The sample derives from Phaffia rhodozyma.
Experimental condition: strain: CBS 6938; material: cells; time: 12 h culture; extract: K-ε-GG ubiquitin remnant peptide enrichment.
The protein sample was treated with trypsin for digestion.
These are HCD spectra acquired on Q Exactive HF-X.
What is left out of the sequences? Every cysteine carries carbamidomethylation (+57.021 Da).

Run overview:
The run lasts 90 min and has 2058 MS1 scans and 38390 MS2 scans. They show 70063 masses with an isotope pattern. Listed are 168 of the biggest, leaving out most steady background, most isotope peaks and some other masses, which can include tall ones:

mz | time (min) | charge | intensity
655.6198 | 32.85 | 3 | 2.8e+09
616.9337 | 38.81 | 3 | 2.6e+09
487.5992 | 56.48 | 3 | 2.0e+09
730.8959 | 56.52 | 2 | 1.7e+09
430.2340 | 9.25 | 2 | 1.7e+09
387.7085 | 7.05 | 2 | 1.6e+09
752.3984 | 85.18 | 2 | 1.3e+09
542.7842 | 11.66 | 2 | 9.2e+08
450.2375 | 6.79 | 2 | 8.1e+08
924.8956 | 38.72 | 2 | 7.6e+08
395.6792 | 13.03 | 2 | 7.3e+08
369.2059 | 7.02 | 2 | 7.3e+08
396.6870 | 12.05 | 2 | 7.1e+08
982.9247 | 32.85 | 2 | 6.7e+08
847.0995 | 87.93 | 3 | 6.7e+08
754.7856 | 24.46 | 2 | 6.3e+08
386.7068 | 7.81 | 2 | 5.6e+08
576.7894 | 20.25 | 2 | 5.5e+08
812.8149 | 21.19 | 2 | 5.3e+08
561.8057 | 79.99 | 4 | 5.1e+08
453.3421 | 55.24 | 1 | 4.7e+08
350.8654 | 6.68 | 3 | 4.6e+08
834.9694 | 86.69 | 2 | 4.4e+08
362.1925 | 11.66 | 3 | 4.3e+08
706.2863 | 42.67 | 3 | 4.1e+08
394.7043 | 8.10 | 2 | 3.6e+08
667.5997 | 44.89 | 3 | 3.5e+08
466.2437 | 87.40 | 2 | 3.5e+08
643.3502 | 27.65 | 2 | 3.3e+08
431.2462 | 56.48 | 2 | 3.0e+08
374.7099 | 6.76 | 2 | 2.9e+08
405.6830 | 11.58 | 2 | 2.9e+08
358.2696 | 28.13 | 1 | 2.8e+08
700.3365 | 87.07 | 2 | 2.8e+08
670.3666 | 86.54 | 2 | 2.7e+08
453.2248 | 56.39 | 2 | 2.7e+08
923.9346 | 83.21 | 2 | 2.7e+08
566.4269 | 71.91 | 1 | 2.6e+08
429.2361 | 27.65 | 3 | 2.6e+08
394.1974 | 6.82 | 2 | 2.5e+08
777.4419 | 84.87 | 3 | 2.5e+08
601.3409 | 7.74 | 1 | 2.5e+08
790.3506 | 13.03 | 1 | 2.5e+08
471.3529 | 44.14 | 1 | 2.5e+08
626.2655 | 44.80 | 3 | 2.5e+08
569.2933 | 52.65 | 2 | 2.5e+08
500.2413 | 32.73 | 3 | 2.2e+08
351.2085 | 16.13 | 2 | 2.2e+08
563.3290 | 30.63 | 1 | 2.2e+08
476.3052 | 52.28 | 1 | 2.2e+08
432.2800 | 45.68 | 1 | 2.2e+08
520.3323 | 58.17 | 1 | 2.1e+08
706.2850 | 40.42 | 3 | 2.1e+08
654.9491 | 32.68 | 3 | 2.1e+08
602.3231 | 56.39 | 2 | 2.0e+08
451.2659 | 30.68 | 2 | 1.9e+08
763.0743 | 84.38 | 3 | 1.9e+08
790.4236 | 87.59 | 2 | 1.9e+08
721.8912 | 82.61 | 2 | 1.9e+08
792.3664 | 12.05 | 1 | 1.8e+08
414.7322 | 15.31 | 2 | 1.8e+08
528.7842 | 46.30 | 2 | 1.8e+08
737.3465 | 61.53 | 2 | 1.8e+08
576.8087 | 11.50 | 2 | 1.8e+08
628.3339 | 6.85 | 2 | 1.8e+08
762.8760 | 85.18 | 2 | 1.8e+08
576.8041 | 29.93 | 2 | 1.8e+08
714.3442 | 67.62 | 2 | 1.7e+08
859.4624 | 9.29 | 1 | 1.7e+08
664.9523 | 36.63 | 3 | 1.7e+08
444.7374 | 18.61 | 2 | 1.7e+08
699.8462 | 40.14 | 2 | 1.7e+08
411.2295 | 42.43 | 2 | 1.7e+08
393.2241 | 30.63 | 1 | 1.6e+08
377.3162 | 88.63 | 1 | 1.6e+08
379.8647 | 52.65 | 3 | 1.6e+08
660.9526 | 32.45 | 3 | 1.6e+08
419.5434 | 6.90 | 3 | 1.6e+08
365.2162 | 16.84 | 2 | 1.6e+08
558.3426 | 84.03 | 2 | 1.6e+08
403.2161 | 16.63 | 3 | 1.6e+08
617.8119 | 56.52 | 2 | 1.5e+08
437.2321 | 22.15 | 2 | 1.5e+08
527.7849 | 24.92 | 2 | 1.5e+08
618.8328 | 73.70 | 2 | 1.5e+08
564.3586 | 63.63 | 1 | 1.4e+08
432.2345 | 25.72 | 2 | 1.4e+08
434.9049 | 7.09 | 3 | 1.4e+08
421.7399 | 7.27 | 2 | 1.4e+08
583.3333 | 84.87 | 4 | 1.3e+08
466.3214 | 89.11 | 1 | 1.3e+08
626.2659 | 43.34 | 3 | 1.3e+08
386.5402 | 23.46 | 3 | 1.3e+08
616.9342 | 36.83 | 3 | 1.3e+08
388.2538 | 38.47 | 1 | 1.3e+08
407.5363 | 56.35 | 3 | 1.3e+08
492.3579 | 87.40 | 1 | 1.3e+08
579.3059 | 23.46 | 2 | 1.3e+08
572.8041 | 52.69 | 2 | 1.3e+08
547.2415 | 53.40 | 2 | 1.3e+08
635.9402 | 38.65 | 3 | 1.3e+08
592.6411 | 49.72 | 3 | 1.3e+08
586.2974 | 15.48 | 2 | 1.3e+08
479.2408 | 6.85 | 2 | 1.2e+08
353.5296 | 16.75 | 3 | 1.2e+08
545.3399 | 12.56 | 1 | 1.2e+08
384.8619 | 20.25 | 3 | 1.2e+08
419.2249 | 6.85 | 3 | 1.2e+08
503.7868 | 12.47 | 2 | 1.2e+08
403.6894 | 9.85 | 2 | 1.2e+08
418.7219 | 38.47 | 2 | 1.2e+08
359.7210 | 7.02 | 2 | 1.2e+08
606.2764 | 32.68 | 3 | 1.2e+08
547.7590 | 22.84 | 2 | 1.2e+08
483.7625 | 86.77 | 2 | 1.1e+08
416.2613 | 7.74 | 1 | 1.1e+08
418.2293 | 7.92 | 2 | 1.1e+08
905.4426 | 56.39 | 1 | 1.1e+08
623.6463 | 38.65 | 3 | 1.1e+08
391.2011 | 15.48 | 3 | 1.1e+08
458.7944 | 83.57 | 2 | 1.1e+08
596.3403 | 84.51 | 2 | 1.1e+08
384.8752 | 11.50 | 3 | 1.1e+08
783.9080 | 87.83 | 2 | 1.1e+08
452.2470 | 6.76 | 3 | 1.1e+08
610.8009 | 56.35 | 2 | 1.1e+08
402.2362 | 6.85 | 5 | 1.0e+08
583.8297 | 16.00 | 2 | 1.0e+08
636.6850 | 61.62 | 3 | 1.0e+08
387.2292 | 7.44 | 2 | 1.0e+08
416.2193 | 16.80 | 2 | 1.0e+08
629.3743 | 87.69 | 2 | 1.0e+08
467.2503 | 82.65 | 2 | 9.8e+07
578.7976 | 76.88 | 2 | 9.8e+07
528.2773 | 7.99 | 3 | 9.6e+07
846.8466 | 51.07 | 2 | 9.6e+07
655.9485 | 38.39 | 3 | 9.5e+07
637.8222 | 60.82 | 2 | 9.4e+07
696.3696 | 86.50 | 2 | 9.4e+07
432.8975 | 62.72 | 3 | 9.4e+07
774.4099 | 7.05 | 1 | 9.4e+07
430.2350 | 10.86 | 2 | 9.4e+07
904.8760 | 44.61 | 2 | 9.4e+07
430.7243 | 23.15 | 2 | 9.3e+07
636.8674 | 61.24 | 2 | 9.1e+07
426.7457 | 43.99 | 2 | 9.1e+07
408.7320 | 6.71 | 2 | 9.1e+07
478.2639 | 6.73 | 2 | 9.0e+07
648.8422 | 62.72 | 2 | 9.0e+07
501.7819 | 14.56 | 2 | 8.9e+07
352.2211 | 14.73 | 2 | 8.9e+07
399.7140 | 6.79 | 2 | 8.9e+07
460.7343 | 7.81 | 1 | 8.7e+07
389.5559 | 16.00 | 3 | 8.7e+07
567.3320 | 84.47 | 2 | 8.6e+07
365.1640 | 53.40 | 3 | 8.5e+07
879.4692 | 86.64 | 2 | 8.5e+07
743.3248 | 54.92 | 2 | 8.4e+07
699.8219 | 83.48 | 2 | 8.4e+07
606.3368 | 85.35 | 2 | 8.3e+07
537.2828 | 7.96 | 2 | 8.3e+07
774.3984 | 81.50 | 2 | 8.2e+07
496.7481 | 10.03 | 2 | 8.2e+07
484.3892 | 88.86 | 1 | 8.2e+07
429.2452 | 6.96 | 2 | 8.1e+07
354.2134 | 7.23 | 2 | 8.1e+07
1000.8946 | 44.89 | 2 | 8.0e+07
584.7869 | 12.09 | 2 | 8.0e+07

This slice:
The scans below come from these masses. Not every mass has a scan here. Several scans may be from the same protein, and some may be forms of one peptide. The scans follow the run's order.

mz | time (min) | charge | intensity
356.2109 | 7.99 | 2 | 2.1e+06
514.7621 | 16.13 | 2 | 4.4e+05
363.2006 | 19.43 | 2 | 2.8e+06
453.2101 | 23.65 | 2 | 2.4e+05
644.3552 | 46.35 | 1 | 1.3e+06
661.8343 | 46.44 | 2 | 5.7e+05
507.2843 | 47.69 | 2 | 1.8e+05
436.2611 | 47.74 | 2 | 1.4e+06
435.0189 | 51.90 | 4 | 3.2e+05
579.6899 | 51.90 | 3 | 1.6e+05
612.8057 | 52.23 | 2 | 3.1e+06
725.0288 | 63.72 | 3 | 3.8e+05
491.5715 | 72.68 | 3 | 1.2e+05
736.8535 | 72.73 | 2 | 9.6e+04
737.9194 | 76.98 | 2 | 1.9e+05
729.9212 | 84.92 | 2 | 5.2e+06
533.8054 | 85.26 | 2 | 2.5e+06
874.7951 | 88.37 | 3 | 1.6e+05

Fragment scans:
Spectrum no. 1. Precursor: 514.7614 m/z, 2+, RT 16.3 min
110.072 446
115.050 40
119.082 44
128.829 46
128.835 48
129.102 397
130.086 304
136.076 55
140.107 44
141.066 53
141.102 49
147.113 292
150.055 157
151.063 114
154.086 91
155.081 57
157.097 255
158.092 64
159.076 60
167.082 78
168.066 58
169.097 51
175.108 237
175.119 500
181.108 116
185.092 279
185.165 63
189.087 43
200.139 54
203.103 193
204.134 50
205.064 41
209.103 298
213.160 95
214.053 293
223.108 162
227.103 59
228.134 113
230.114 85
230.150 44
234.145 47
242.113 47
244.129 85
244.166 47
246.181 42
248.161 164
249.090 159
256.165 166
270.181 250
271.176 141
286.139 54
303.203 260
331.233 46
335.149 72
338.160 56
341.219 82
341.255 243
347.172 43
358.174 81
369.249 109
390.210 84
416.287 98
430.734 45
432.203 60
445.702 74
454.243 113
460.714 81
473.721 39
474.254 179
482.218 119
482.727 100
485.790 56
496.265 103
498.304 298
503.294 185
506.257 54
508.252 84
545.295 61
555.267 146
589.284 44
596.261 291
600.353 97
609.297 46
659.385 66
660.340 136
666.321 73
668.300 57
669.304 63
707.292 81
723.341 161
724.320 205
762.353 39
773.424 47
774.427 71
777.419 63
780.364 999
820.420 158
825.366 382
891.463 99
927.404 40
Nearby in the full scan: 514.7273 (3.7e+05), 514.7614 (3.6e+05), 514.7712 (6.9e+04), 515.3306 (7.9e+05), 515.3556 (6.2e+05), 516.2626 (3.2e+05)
First choice: HAFQAPETK
Confidence: 99%
Labelled peaks:
110.072,H immonium
129.102,y1-H2O
130.086,y1-NH3
209.103,b2
147.113,y1
474.254,y4
248.161,y2
820.420,y7
555.267,b5
181.108,a2
891.463,y8
545.295,y5
338.160,b3-H2O
230.150,y2-H2O
Likely interfering peptide: TTTQNFCR/2 at m/z 514.24, with y1 175.119, b2 203.103, y2 335.149, y3 482.218, y4 596.261, y5 724.320, y6 825.366

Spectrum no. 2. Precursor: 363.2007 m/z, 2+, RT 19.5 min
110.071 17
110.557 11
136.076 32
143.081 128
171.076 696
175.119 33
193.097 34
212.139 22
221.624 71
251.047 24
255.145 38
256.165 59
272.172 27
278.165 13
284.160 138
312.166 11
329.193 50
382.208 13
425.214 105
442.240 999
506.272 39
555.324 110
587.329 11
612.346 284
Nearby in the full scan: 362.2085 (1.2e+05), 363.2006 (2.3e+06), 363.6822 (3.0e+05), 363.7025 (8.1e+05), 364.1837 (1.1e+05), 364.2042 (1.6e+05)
First choice: TPSPAPR
Confidence: 35%
Labelled peaks:
255.145,y2-NH3
175.119,y1
272.172,y2

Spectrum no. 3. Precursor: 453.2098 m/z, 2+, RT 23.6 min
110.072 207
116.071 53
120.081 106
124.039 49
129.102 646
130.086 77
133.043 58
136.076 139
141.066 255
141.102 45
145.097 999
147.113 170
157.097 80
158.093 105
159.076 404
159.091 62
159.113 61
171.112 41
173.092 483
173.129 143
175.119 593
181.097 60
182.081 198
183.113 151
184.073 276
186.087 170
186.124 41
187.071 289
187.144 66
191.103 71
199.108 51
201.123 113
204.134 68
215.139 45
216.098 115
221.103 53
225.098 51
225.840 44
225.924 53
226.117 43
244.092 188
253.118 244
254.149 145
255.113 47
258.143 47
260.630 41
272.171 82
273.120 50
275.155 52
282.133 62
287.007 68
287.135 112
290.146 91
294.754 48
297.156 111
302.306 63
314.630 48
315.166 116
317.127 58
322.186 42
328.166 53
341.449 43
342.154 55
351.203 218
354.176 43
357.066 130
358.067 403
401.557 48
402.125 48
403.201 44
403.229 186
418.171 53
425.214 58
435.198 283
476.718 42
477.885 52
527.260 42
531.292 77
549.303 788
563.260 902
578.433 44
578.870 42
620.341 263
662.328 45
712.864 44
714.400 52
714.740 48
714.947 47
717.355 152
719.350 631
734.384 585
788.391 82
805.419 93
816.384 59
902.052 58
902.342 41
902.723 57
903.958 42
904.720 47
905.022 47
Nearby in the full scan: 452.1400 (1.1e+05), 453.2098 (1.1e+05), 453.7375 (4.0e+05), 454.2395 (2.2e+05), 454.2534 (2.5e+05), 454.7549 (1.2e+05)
First choice: GEGVCIDR
Confidence: 99%
Labelled peaks:
563.260,y4
719.350,y6
175.119,y1
159.076,a2
187.071,b2
244.092,b3
403.229,y3
216.098,a3
158.093,y1-NH3
290.146,y2
282.133,y4(2+)
133.043,C(cam) immonium
317.127,int GVC
273.120,y2-NH3
662.328,y5

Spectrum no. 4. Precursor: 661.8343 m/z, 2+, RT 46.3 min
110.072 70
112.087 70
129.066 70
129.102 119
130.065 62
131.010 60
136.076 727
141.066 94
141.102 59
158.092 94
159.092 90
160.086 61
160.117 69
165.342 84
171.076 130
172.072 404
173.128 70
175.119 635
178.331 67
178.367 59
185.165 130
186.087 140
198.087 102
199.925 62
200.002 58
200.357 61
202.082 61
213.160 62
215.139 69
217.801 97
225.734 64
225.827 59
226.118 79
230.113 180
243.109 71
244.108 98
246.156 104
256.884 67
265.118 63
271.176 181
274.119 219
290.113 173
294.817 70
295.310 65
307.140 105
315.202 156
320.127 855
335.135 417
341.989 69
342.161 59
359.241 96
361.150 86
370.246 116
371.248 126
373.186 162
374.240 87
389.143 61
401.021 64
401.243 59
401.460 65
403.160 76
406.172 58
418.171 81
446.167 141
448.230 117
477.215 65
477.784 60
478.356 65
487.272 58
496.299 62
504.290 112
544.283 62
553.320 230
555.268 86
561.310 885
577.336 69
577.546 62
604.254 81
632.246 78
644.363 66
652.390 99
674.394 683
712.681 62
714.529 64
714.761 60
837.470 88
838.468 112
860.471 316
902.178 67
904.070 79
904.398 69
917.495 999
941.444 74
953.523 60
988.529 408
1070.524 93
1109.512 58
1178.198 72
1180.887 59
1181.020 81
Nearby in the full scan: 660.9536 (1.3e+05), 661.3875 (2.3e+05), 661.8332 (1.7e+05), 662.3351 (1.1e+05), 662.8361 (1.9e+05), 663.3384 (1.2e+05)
First choice: GNYAGWIGSK[+114.0429]R
Confidence: 99%
Labelled peaks:
917.495,y7
561.310,y4
136.076,Y immonium
674.394,y5
175.119,y1
335.135,b3
988.529,y8
172.072,b2
860.471,y6
446.167,b5-NH3
504.290,y3
307.140,a3
244.108,int GW
158.092,y1-NH3
159.092,W immonium
632.246,b6-NH3
112.087,R-NH3 immonium
129.066,int AG
544.283,y4-NH3
389.143,b4-NH3
406.172,b4

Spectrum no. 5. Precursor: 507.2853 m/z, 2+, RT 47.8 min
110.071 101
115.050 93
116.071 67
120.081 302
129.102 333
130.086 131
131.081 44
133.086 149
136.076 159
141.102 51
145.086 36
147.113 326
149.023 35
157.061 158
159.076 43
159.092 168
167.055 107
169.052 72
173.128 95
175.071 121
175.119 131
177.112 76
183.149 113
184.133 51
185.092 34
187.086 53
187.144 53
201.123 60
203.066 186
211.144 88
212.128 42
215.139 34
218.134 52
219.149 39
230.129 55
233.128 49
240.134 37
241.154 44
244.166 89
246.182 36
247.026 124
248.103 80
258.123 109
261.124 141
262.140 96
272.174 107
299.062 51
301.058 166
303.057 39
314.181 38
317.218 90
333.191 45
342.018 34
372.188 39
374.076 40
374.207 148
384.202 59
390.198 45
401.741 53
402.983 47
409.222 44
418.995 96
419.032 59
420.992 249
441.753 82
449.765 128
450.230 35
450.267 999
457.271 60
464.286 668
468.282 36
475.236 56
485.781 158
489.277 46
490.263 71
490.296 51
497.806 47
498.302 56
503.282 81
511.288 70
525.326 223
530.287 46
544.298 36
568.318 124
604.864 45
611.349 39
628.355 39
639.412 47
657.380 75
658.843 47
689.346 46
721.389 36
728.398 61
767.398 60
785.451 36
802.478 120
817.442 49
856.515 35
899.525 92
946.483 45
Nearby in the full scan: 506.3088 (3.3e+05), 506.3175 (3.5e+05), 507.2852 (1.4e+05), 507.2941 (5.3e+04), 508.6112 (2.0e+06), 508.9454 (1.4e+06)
First choice: NPIQATELK
Confidence: 35%
Labelled peaks:
450.267,y8(2+)
129.102,y1-H2O
147.113,y1
130.086,y1-NH3
802.478,y7
899.525,y8
441.753,y8-NH3(2+)
401.741,y7(2+)
490.296,y4
785.451,y7-NH3
544.298,y5-NH3

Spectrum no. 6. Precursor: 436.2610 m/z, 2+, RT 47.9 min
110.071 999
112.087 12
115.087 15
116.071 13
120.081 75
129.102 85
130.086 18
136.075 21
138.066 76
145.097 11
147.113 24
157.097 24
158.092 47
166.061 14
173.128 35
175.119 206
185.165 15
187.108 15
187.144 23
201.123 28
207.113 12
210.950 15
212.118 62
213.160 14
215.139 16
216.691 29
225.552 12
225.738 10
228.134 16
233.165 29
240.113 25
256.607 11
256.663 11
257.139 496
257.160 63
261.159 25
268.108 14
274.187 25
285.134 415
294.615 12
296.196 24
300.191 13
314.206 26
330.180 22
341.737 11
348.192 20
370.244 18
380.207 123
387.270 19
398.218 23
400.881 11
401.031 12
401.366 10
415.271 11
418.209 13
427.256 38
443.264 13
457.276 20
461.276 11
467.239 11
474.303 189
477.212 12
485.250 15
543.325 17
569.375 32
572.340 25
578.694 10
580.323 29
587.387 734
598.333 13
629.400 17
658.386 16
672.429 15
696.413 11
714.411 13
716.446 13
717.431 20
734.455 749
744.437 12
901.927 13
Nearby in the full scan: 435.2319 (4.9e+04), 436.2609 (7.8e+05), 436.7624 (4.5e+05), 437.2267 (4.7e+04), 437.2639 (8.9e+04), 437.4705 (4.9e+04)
First choice: HFLSIVR
Confidence: 99%
Labelled peaks:
110.071,H immonium
734.455,y6
587.387,y5
257.139,a2
285.134,b2
175.119,y1
474.303,y4
380.207,b3-H2O
120.081,F immonium
257.160,y2-NH3
158.092,y1-NH3
427.256,p-H2O(2+)
173.128,int LS-CO
569.375,y5-H2O
580.323,b5-H2O
233.165,int FL-CO
201.123,int LS
314.206,int LSI
274.187,y2
261.159,int FL
296.196,int LSI-H2O
398.218,b3
330.180,int FLS-H2O
348.192,int FLS
457.276,y4-NH3
717.431,y6-NH3
387.270,y3
370.244,y3-NH3
185.165,int IV-CO
485.250,b4
213.160,int IV
716.446,y6-H2O
300.191,int SIV
598.333,b5
112.087,R-NH3 immonium
461.276,int FLSI
467.239,b4-H2O

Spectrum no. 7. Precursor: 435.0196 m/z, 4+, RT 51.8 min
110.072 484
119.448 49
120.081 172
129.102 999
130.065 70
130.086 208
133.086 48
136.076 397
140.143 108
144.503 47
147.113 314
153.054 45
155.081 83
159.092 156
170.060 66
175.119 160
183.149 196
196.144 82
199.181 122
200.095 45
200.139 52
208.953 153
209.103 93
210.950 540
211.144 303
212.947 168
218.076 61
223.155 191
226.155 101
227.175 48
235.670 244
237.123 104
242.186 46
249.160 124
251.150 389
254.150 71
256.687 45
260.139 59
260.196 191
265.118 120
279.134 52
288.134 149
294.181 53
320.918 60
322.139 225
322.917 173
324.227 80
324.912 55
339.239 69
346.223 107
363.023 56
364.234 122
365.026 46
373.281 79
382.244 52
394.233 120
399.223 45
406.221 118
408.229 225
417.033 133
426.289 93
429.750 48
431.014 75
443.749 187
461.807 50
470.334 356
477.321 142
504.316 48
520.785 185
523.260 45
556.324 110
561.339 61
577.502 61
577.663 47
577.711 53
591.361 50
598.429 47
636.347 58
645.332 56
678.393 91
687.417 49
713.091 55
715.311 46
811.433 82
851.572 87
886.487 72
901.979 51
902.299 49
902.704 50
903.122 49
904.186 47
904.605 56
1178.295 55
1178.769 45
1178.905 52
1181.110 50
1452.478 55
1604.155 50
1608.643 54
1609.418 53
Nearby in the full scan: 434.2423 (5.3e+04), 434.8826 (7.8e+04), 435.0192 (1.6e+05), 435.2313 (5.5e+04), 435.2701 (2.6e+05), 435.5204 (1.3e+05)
First choice: HLLLNSHAPGVKPLLK
Confidence: 99%
Labelled peaks:
129.102,y1-H2O
110.072,H immonium
251.150,b2
470.334,y4
147.113,y1
235.670,y4(2+)
408.229,b7(2+)
130.086,y1-NH3
223.155,a2
260.196,y2
443.749,b8(2+)
520.785,b10(2+)
477.321,b4
364.234,b3
346.223,b3-H2O
426.289,y8(2+)
678.393,b6
851.572,y8
324.227,int PLL
373.281,y3
886.487,b8
254.150,int PGV
339.239,int KPL
382.244,int PGVK
461.807,y9(2+)
591.361,b5
687.417,y13(2+)
598.429,y5
242.186,y2-H2O
399.223,b7-H2O(2+)

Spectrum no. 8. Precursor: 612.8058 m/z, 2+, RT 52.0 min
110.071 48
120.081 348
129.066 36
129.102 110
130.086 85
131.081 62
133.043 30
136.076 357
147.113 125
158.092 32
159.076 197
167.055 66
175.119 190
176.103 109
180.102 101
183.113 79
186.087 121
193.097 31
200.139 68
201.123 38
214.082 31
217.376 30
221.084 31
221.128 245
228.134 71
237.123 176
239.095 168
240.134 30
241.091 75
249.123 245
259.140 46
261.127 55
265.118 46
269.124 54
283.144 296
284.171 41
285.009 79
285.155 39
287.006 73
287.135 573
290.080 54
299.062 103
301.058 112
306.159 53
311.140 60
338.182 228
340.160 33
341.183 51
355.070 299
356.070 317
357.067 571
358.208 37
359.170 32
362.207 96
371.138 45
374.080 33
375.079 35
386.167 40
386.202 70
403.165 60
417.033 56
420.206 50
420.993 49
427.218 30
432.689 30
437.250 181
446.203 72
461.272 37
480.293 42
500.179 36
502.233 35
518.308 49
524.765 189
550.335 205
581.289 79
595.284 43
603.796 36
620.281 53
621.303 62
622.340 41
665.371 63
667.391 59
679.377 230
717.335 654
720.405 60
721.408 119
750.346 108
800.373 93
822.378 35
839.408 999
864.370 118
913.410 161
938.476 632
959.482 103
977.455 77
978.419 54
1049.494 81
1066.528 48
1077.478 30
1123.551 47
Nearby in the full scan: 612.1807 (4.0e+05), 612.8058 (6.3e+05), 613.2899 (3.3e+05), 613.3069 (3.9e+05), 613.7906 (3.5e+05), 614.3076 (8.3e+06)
First choice: TGQVCELVYR
Confidence: 99%
Labelled peaks:
839.408,y6
938.476,y7
287.135,b3
136.076,Y immonium
679.377,y5
338.182,y2
550.335,y4
159.076,b2
175.119,y1
524.765,y8-H2O(2+)
437.250,y3
386.202,b4
131.081,a2
403.165,int CEL
269.124,b3-H2O
420.206,y6(2+)
1066.528,y8
1123.551,y9
259.140,a3
285.155,int GQV
358.208,a4
603.796,p-H2O(2+)
822.378,y6-NH3
502.233,int VCEL
158.092,y1-NH3
133.043,C(cam) immonium
Likely interfering peptide: TFIM[+15.9949]PGQEMR/2 at m/z 613.29, with b2 249.123, y2 306.159, b3 362.207, y5 620.281, y6 717.335, y7 864.370, y8 977.455

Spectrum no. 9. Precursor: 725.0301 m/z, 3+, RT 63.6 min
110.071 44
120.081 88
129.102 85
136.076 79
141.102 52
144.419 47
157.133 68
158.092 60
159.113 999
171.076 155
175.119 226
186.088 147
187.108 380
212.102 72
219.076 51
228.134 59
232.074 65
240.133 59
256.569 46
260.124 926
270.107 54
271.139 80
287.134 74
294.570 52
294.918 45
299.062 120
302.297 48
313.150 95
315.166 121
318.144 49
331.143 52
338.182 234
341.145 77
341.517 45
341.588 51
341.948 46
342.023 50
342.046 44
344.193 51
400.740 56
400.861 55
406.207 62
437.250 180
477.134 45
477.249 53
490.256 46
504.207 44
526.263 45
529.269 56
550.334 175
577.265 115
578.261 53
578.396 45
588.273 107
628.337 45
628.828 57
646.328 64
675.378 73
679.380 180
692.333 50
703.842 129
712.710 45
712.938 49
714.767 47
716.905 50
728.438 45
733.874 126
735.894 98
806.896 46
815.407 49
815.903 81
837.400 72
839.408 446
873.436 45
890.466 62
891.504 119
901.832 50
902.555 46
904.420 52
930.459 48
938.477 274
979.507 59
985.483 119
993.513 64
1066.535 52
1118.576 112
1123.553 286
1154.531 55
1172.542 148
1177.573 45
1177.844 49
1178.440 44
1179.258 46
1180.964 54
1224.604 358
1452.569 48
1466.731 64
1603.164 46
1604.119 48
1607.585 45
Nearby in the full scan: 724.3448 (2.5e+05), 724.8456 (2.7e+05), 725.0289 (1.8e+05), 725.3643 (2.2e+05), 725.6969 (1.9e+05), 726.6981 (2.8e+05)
Compared with scan 8, this peptide measures about 948.47 Da heavier. Recurring here: that scan's y2, y3, y4, y5, y6, y7, y8 and y9.
First choice: SVQGTAYK[+114.0429]TGQVCELVYR
Confidence: 99%
Labelled peaks:
159.113,a2
839.408,y6
187.108,b2
1224.604,y10
1123.553,y9
938.477,y7
338.182,y2
175.119,y1
679.380,y5
437.250,y3
550.334,y4
186.088,int QG
733.874,y11(2+)
315.166,b3
985.483,y16-NH3(2+)
815.903,y12(2+) 13C
136.076,Y immonium
287.134,int QGT
1466.731,y11
406.207,int YK[+114.0429]
158.092,y1-NH3
228.134,int VQ
529.269,int K[+114.0429]TGQ
477.249,int AYK[+114.0429]
1066.535,y8
344.193,int K[+114.0429]T
815.407,y12(2+)
806.896,y12-NH3(2+)
526.263,b6-H2O

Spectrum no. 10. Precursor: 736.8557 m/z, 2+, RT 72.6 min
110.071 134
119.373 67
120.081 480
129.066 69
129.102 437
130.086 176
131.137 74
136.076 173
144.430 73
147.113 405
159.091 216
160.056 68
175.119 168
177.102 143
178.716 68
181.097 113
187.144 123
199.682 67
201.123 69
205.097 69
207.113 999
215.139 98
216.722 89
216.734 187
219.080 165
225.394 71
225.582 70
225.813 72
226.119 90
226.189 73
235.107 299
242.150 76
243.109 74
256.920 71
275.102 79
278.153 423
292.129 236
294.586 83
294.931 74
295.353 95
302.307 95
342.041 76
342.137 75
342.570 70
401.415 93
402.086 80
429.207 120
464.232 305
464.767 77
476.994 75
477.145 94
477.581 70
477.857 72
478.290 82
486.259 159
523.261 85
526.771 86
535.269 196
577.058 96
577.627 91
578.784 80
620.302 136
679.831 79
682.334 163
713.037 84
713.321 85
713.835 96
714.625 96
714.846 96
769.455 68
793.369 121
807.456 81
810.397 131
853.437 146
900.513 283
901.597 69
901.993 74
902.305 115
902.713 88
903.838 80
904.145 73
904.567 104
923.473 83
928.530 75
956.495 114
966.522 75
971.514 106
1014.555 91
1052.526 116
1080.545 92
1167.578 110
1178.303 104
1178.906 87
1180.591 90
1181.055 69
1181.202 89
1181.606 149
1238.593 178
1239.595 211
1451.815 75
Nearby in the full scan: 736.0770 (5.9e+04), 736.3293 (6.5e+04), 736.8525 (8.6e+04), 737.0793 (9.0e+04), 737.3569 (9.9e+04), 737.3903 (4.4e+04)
First choice: SFGEK[+114.0429]QFAWMK
Confidence: 99%
Labelled peaks:
207.113,a2
120.081,F immonium
129.102,y1-H2O
278.153,y2
147.113,y1
464.232,y3
235.107,b2
292.129,b3
159.091,W immonium
1239.595,y9 13C
535.269,y4
1238.593,y9
130.086,y1-NH3
682.334,y5
810.397,y6
793.369,y6-NH3
429.207,int GEK[+114.0429]
1052.526,y7
526.771,y7(2+)

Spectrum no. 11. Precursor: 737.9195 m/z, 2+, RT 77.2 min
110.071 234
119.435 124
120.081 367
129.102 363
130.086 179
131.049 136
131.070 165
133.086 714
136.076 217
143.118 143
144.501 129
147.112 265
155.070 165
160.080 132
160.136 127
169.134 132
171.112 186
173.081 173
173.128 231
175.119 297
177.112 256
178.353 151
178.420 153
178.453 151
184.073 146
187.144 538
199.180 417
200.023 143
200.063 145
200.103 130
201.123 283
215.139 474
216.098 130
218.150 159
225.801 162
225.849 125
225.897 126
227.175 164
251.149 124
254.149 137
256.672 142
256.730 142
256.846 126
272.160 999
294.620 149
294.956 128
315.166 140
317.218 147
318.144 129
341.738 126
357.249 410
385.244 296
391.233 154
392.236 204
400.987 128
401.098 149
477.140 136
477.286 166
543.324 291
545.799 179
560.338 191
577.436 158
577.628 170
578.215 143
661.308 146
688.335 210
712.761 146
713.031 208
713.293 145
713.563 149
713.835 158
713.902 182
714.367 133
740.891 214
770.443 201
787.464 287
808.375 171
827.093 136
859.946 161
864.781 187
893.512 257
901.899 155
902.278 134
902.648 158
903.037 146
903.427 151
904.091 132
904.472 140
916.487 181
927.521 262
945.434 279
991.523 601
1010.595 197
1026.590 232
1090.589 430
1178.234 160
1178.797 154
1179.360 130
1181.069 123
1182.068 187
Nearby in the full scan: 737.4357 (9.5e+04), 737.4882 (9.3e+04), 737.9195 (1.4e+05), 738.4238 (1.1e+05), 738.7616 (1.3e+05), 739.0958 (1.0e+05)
First choice: TLGIVGM[+15.9949]GGIGSVVAK
Confidence: 99%
Labelled peaks:
272.160,b3
991.523,y11
187.144,a2
215.139,b2
1090.589,y12
357.249,a4
129.102,y1-H2O
385.244,b4
787.464,y9
201.123,y2-NH3
147.112,y1
927.521,y11-CH4SO
1026.590,y12-CH4SO
770.443,y9-NH3
560.338,y6
916.487,y10-H2O
130.086,y1-NH3
545.799,y12(2+)
218.150,y2
317.218,y3
315.166,int GIGS
254.149,b3-H2O

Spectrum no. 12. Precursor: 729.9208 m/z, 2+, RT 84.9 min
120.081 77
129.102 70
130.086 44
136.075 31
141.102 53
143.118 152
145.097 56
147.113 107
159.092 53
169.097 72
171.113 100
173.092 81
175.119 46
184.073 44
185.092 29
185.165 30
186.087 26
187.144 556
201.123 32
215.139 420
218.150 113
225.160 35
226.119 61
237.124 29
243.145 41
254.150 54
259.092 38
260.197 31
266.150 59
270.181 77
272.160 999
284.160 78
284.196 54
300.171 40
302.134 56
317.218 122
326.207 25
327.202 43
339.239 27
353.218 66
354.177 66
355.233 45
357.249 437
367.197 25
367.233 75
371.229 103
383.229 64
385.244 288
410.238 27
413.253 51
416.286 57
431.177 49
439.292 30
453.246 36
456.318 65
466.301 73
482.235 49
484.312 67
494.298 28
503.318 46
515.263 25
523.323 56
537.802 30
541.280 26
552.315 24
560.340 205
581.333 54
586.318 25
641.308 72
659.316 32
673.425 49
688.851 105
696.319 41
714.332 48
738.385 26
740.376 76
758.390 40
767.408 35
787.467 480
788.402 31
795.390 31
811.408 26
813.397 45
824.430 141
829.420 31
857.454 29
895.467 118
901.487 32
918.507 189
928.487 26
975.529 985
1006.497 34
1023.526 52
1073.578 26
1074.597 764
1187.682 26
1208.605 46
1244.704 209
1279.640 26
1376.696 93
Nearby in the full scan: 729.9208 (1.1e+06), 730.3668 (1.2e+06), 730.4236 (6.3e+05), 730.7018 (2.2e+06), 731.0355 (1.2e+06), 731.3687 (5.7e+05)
Relative to scan 11, the neutral mass is about 16.00 Da lighter. Shared peaks include scan 11's b2, b3, b4, y1, y2, y3, y6 and y9. Shifted by that mass, divided by the ion's charge: scan 11's y11 to 975.529, y12 to 1074.597, y12(2+) to 537.802.
First choice: TLGIVGMGGIGSVVAK
Confidence: 99%
Labelled peaks:
272.160,b3
975.529,y11
1074.597,y12
187.144,a2
787.467,y9
357.249,a4
215.139,b2
385.244,b4
1244.704,y14
560.340,y6
918.507,y10
143.118,int LG-CO
317.218,y3
218.150,y2
147.113,y1
171.113,int LG
270.181,int GIV
367.233,b4-H2O
466.301,b5-H2O
129.102,y1-H2O
484.312,b5
456.318,a5
416.286,y4
523.323,b6-H2O
284.196,int LGI
254.150,b3-H2O
673.425,y7
503.318,y5
130.086,y1-NH3
327.202,int GIVG
901.487,y10-NH3
201.123,y2-NH3
537.802,y12(2+)
1187.682,y13

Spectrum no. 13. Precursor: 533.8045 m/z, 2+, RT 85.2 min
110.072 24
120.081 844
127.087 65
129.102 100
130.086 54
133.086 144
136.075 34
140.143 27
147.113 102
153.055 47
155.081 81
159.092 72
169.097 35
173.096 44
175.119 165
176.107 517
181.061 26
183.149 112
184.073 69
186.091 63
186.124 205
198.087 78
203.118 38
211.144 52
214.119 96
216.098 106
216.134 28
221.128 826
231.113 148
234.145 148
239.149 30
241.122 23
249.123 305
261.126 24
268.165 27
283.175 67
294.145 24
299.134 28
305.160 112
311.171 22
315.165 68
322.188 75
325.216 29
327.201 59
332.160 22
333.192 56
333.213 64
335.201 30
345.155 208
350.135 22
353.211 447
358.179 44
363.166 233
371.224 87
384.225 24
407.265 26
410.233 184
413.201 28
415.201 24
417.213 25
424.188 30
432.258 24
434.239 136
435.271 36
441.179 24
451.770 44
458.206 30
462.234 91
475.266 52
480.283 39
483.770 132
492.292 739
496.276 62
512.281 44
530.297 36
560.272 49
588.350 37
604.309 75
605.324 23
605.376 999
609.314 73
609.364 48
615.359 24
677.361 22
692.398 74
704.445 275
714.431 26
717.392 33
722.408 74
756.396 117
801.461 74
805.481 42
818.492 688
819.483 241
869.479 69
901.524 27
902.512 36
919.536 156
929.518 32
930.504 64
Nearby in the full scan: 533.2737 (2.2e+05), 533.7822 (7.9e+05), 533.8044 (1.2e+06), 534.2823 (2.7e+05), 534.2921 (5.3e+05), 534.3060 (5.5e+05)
First choice: FTNVIGIFR
Confidence: 99%
Labelled peaks:
605.376,y5
120.081,F immonium
221.128,a2
492.292,y4
818.492,y7
249.123,b2
704.445,y6
363.166,b3
345.155,b3-H2O
186.124,int NV-CO
175.119,y1
919.536,y8
231.113,b2-H2O
434.239,a4
305.160,y2-NH3
216.098,int TN
214.119,int NV
462.234,b4
198.087,int TN-H2O
322.188,y2
801.461,y7-NH3
315.165,int TNV
327.201,int NVI
475.266,y4-NH3
588.350,y5-NH3
435.271,y3
902.512,y8-NH3
901.524,y8-H2O
384.225,int NVIG

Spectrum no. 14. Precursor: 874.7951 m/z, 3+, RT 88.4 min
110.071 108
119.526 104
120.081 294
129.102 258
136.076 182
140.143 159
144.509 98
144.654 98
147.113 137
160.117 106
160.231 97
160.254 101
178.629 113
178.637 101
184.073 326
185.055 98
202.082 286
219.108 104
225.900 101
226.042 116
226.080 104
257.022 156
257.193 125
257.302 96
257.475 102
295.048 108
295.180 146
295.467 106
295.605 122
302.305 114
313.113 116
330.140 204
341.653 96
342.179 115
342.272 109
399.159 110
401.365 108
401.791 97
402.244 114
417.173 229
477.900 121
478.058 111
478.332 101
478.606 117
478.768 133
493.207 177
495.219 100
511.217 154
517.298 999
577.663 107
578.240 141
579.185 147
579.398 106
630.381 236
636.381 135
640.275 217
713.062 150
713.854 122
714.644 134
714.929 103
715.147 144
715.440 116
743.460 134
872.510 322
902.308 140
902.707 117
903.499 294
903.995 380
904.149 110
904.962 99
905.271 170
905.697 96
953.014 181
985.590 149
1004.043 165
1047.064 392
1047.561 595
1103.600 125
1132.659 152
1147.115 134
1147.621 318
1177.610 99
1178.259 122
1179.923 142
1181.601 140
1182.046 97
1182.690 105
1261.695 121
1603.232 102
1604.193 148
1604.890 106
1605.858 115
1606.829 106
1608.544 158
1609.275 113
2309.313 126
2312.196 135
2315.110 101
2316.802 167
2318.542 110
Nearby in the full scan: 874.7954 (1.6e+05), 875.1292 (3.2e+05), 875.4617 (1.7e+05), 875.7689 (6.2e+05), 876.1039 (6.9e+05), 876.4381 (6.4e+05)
First choice: SNQSLSTVGPFDKEFIELLPSSVK
Confidence: 99%
Labelled peaks:
517.298,y5
1047.561,y19(2+) 13C
1047.064,y19(2+)
903.995,y16(2+) 13C
184.073,b2-H2O
872.510,y8
1147.621,y21(2+) 13C
903.499,y16(2+)
120.081,F immonium
202.082,b2
129.102,y1-H2O
630.381,y6
417.173,b4
330.140,b3
953.014,y17(2+)
1132.659,y10
985.590,y9
147.113,y1
1147.115,y21(2+)
743.460,y7
1103.600,y20(2+)
1261.695,y11
313.113,b3-NH3
399.159,b4-H2O
185.055,b2-NH3

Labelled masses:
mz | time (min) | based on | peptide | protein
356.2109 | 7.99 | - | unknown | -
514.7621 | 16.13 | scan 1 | HAFQAPETK | Inactive metallocarboxypeptidase ECM14 (A0A0F7SMP3)
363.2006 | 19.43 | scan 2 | TPSPAPR (only a guess) | Transcription initiation factor TFIID, subunit BDF1 and related bromodomain proteins (A0A0F7SUG7), if the peptide is right
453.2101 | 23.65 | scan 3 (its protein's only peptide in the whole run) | GEGVCIDR | Mitochondrial import inner membrane translocase subunit (A0A0F7SHX6) (rests on one peptide)
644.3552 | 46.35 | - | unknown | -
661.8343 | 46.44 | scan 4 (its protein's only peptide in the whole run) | GNYAGWIGSK[+114.0429]R | Threonine/serine exporter-like N-terminal domain-containing protein (A0A0F7STV9) (rests on one peptide)
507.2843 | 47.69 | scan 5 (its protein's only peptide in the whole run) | NPIQATELK (only a guess) | 1-phosphatidylinositol-3-phosphate 5-kinase (A0A0F7SFN8), if the peptide is right (rests on one peptide)
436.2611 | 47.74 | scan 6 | HFLSIVR | Transcription initiation factor TFIID, subunit BDF1 and related bromodomain proteins (A0A0F7SUG7)
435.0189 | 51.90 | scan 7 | HLLLNSHAPGVKPLLK | Inactive metallocarboxypeptidase ECM14 (A0A0F7SMP3)
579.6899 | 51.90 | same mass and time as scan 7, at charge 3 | HLLLNSHAPGVKPLLK | Inactive metallocarboxypeptidase ECM14 (A0A0F7SMP3)
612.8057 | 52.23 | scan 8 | TGQVCELVYR | Inactive metallocarboxypeptidase ECM14 (A0A0F7SMP3)
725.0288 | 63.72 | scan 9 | SVQGTAYK[+114.0429]TGQVCELVYR | Inactive metallocarboxypeptidase ECM14 (A0A0F7SMP3)
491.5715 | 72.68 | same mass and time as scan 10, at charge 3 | SFGEK[+114.0429]QFAWMK | 2-hydroxyacid dehydrogenase (A0A0F7SIV3)
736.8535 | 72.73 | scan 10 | SFGEK[+114.0429]QFAWMK | 2-hydroxyacid dehydrogenase (A0A0F7SIV3)
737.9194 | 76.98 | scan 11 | TLGIVGM[+15.9949]GGIGSVVAK | 2-hydroxyacid dehydrogenase (A0A0F7SIV3)
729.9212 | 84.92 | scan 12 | TLGIVGMGGIGSVVAK | 2-hydroxyacid dehydrogenase (A0A0F7SIV3)
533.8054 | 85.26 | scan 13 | FTNVIGIFR | 2-hydroxyacid dehydrogenase (A0A0F7SIV3)
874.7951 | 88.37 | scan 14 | SNQSLSTVGPFDKEFIELLPSSVK | 2-hydroxyacid dehydrogenase (A0A0F7SIV3)

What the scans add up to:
- Scans 1, 7, 8 and 9: 4 peptides of Inactive metallocarboxypeptidase ECM14 (A0A0F7SMP3, Phaffia rhodozyma). These scans cover residues 260-275, 343-351 and 406-423 of its 489 residues.
- Scans 10, 11, 12, 13 and 14: 4 peptides of 2-hydroxyacid dehydrogenase (A0A0F7SIV3, Phaffia rhodozyma). These scans cover residues 49-81, 157-172 and 228-238 of its 333 residues.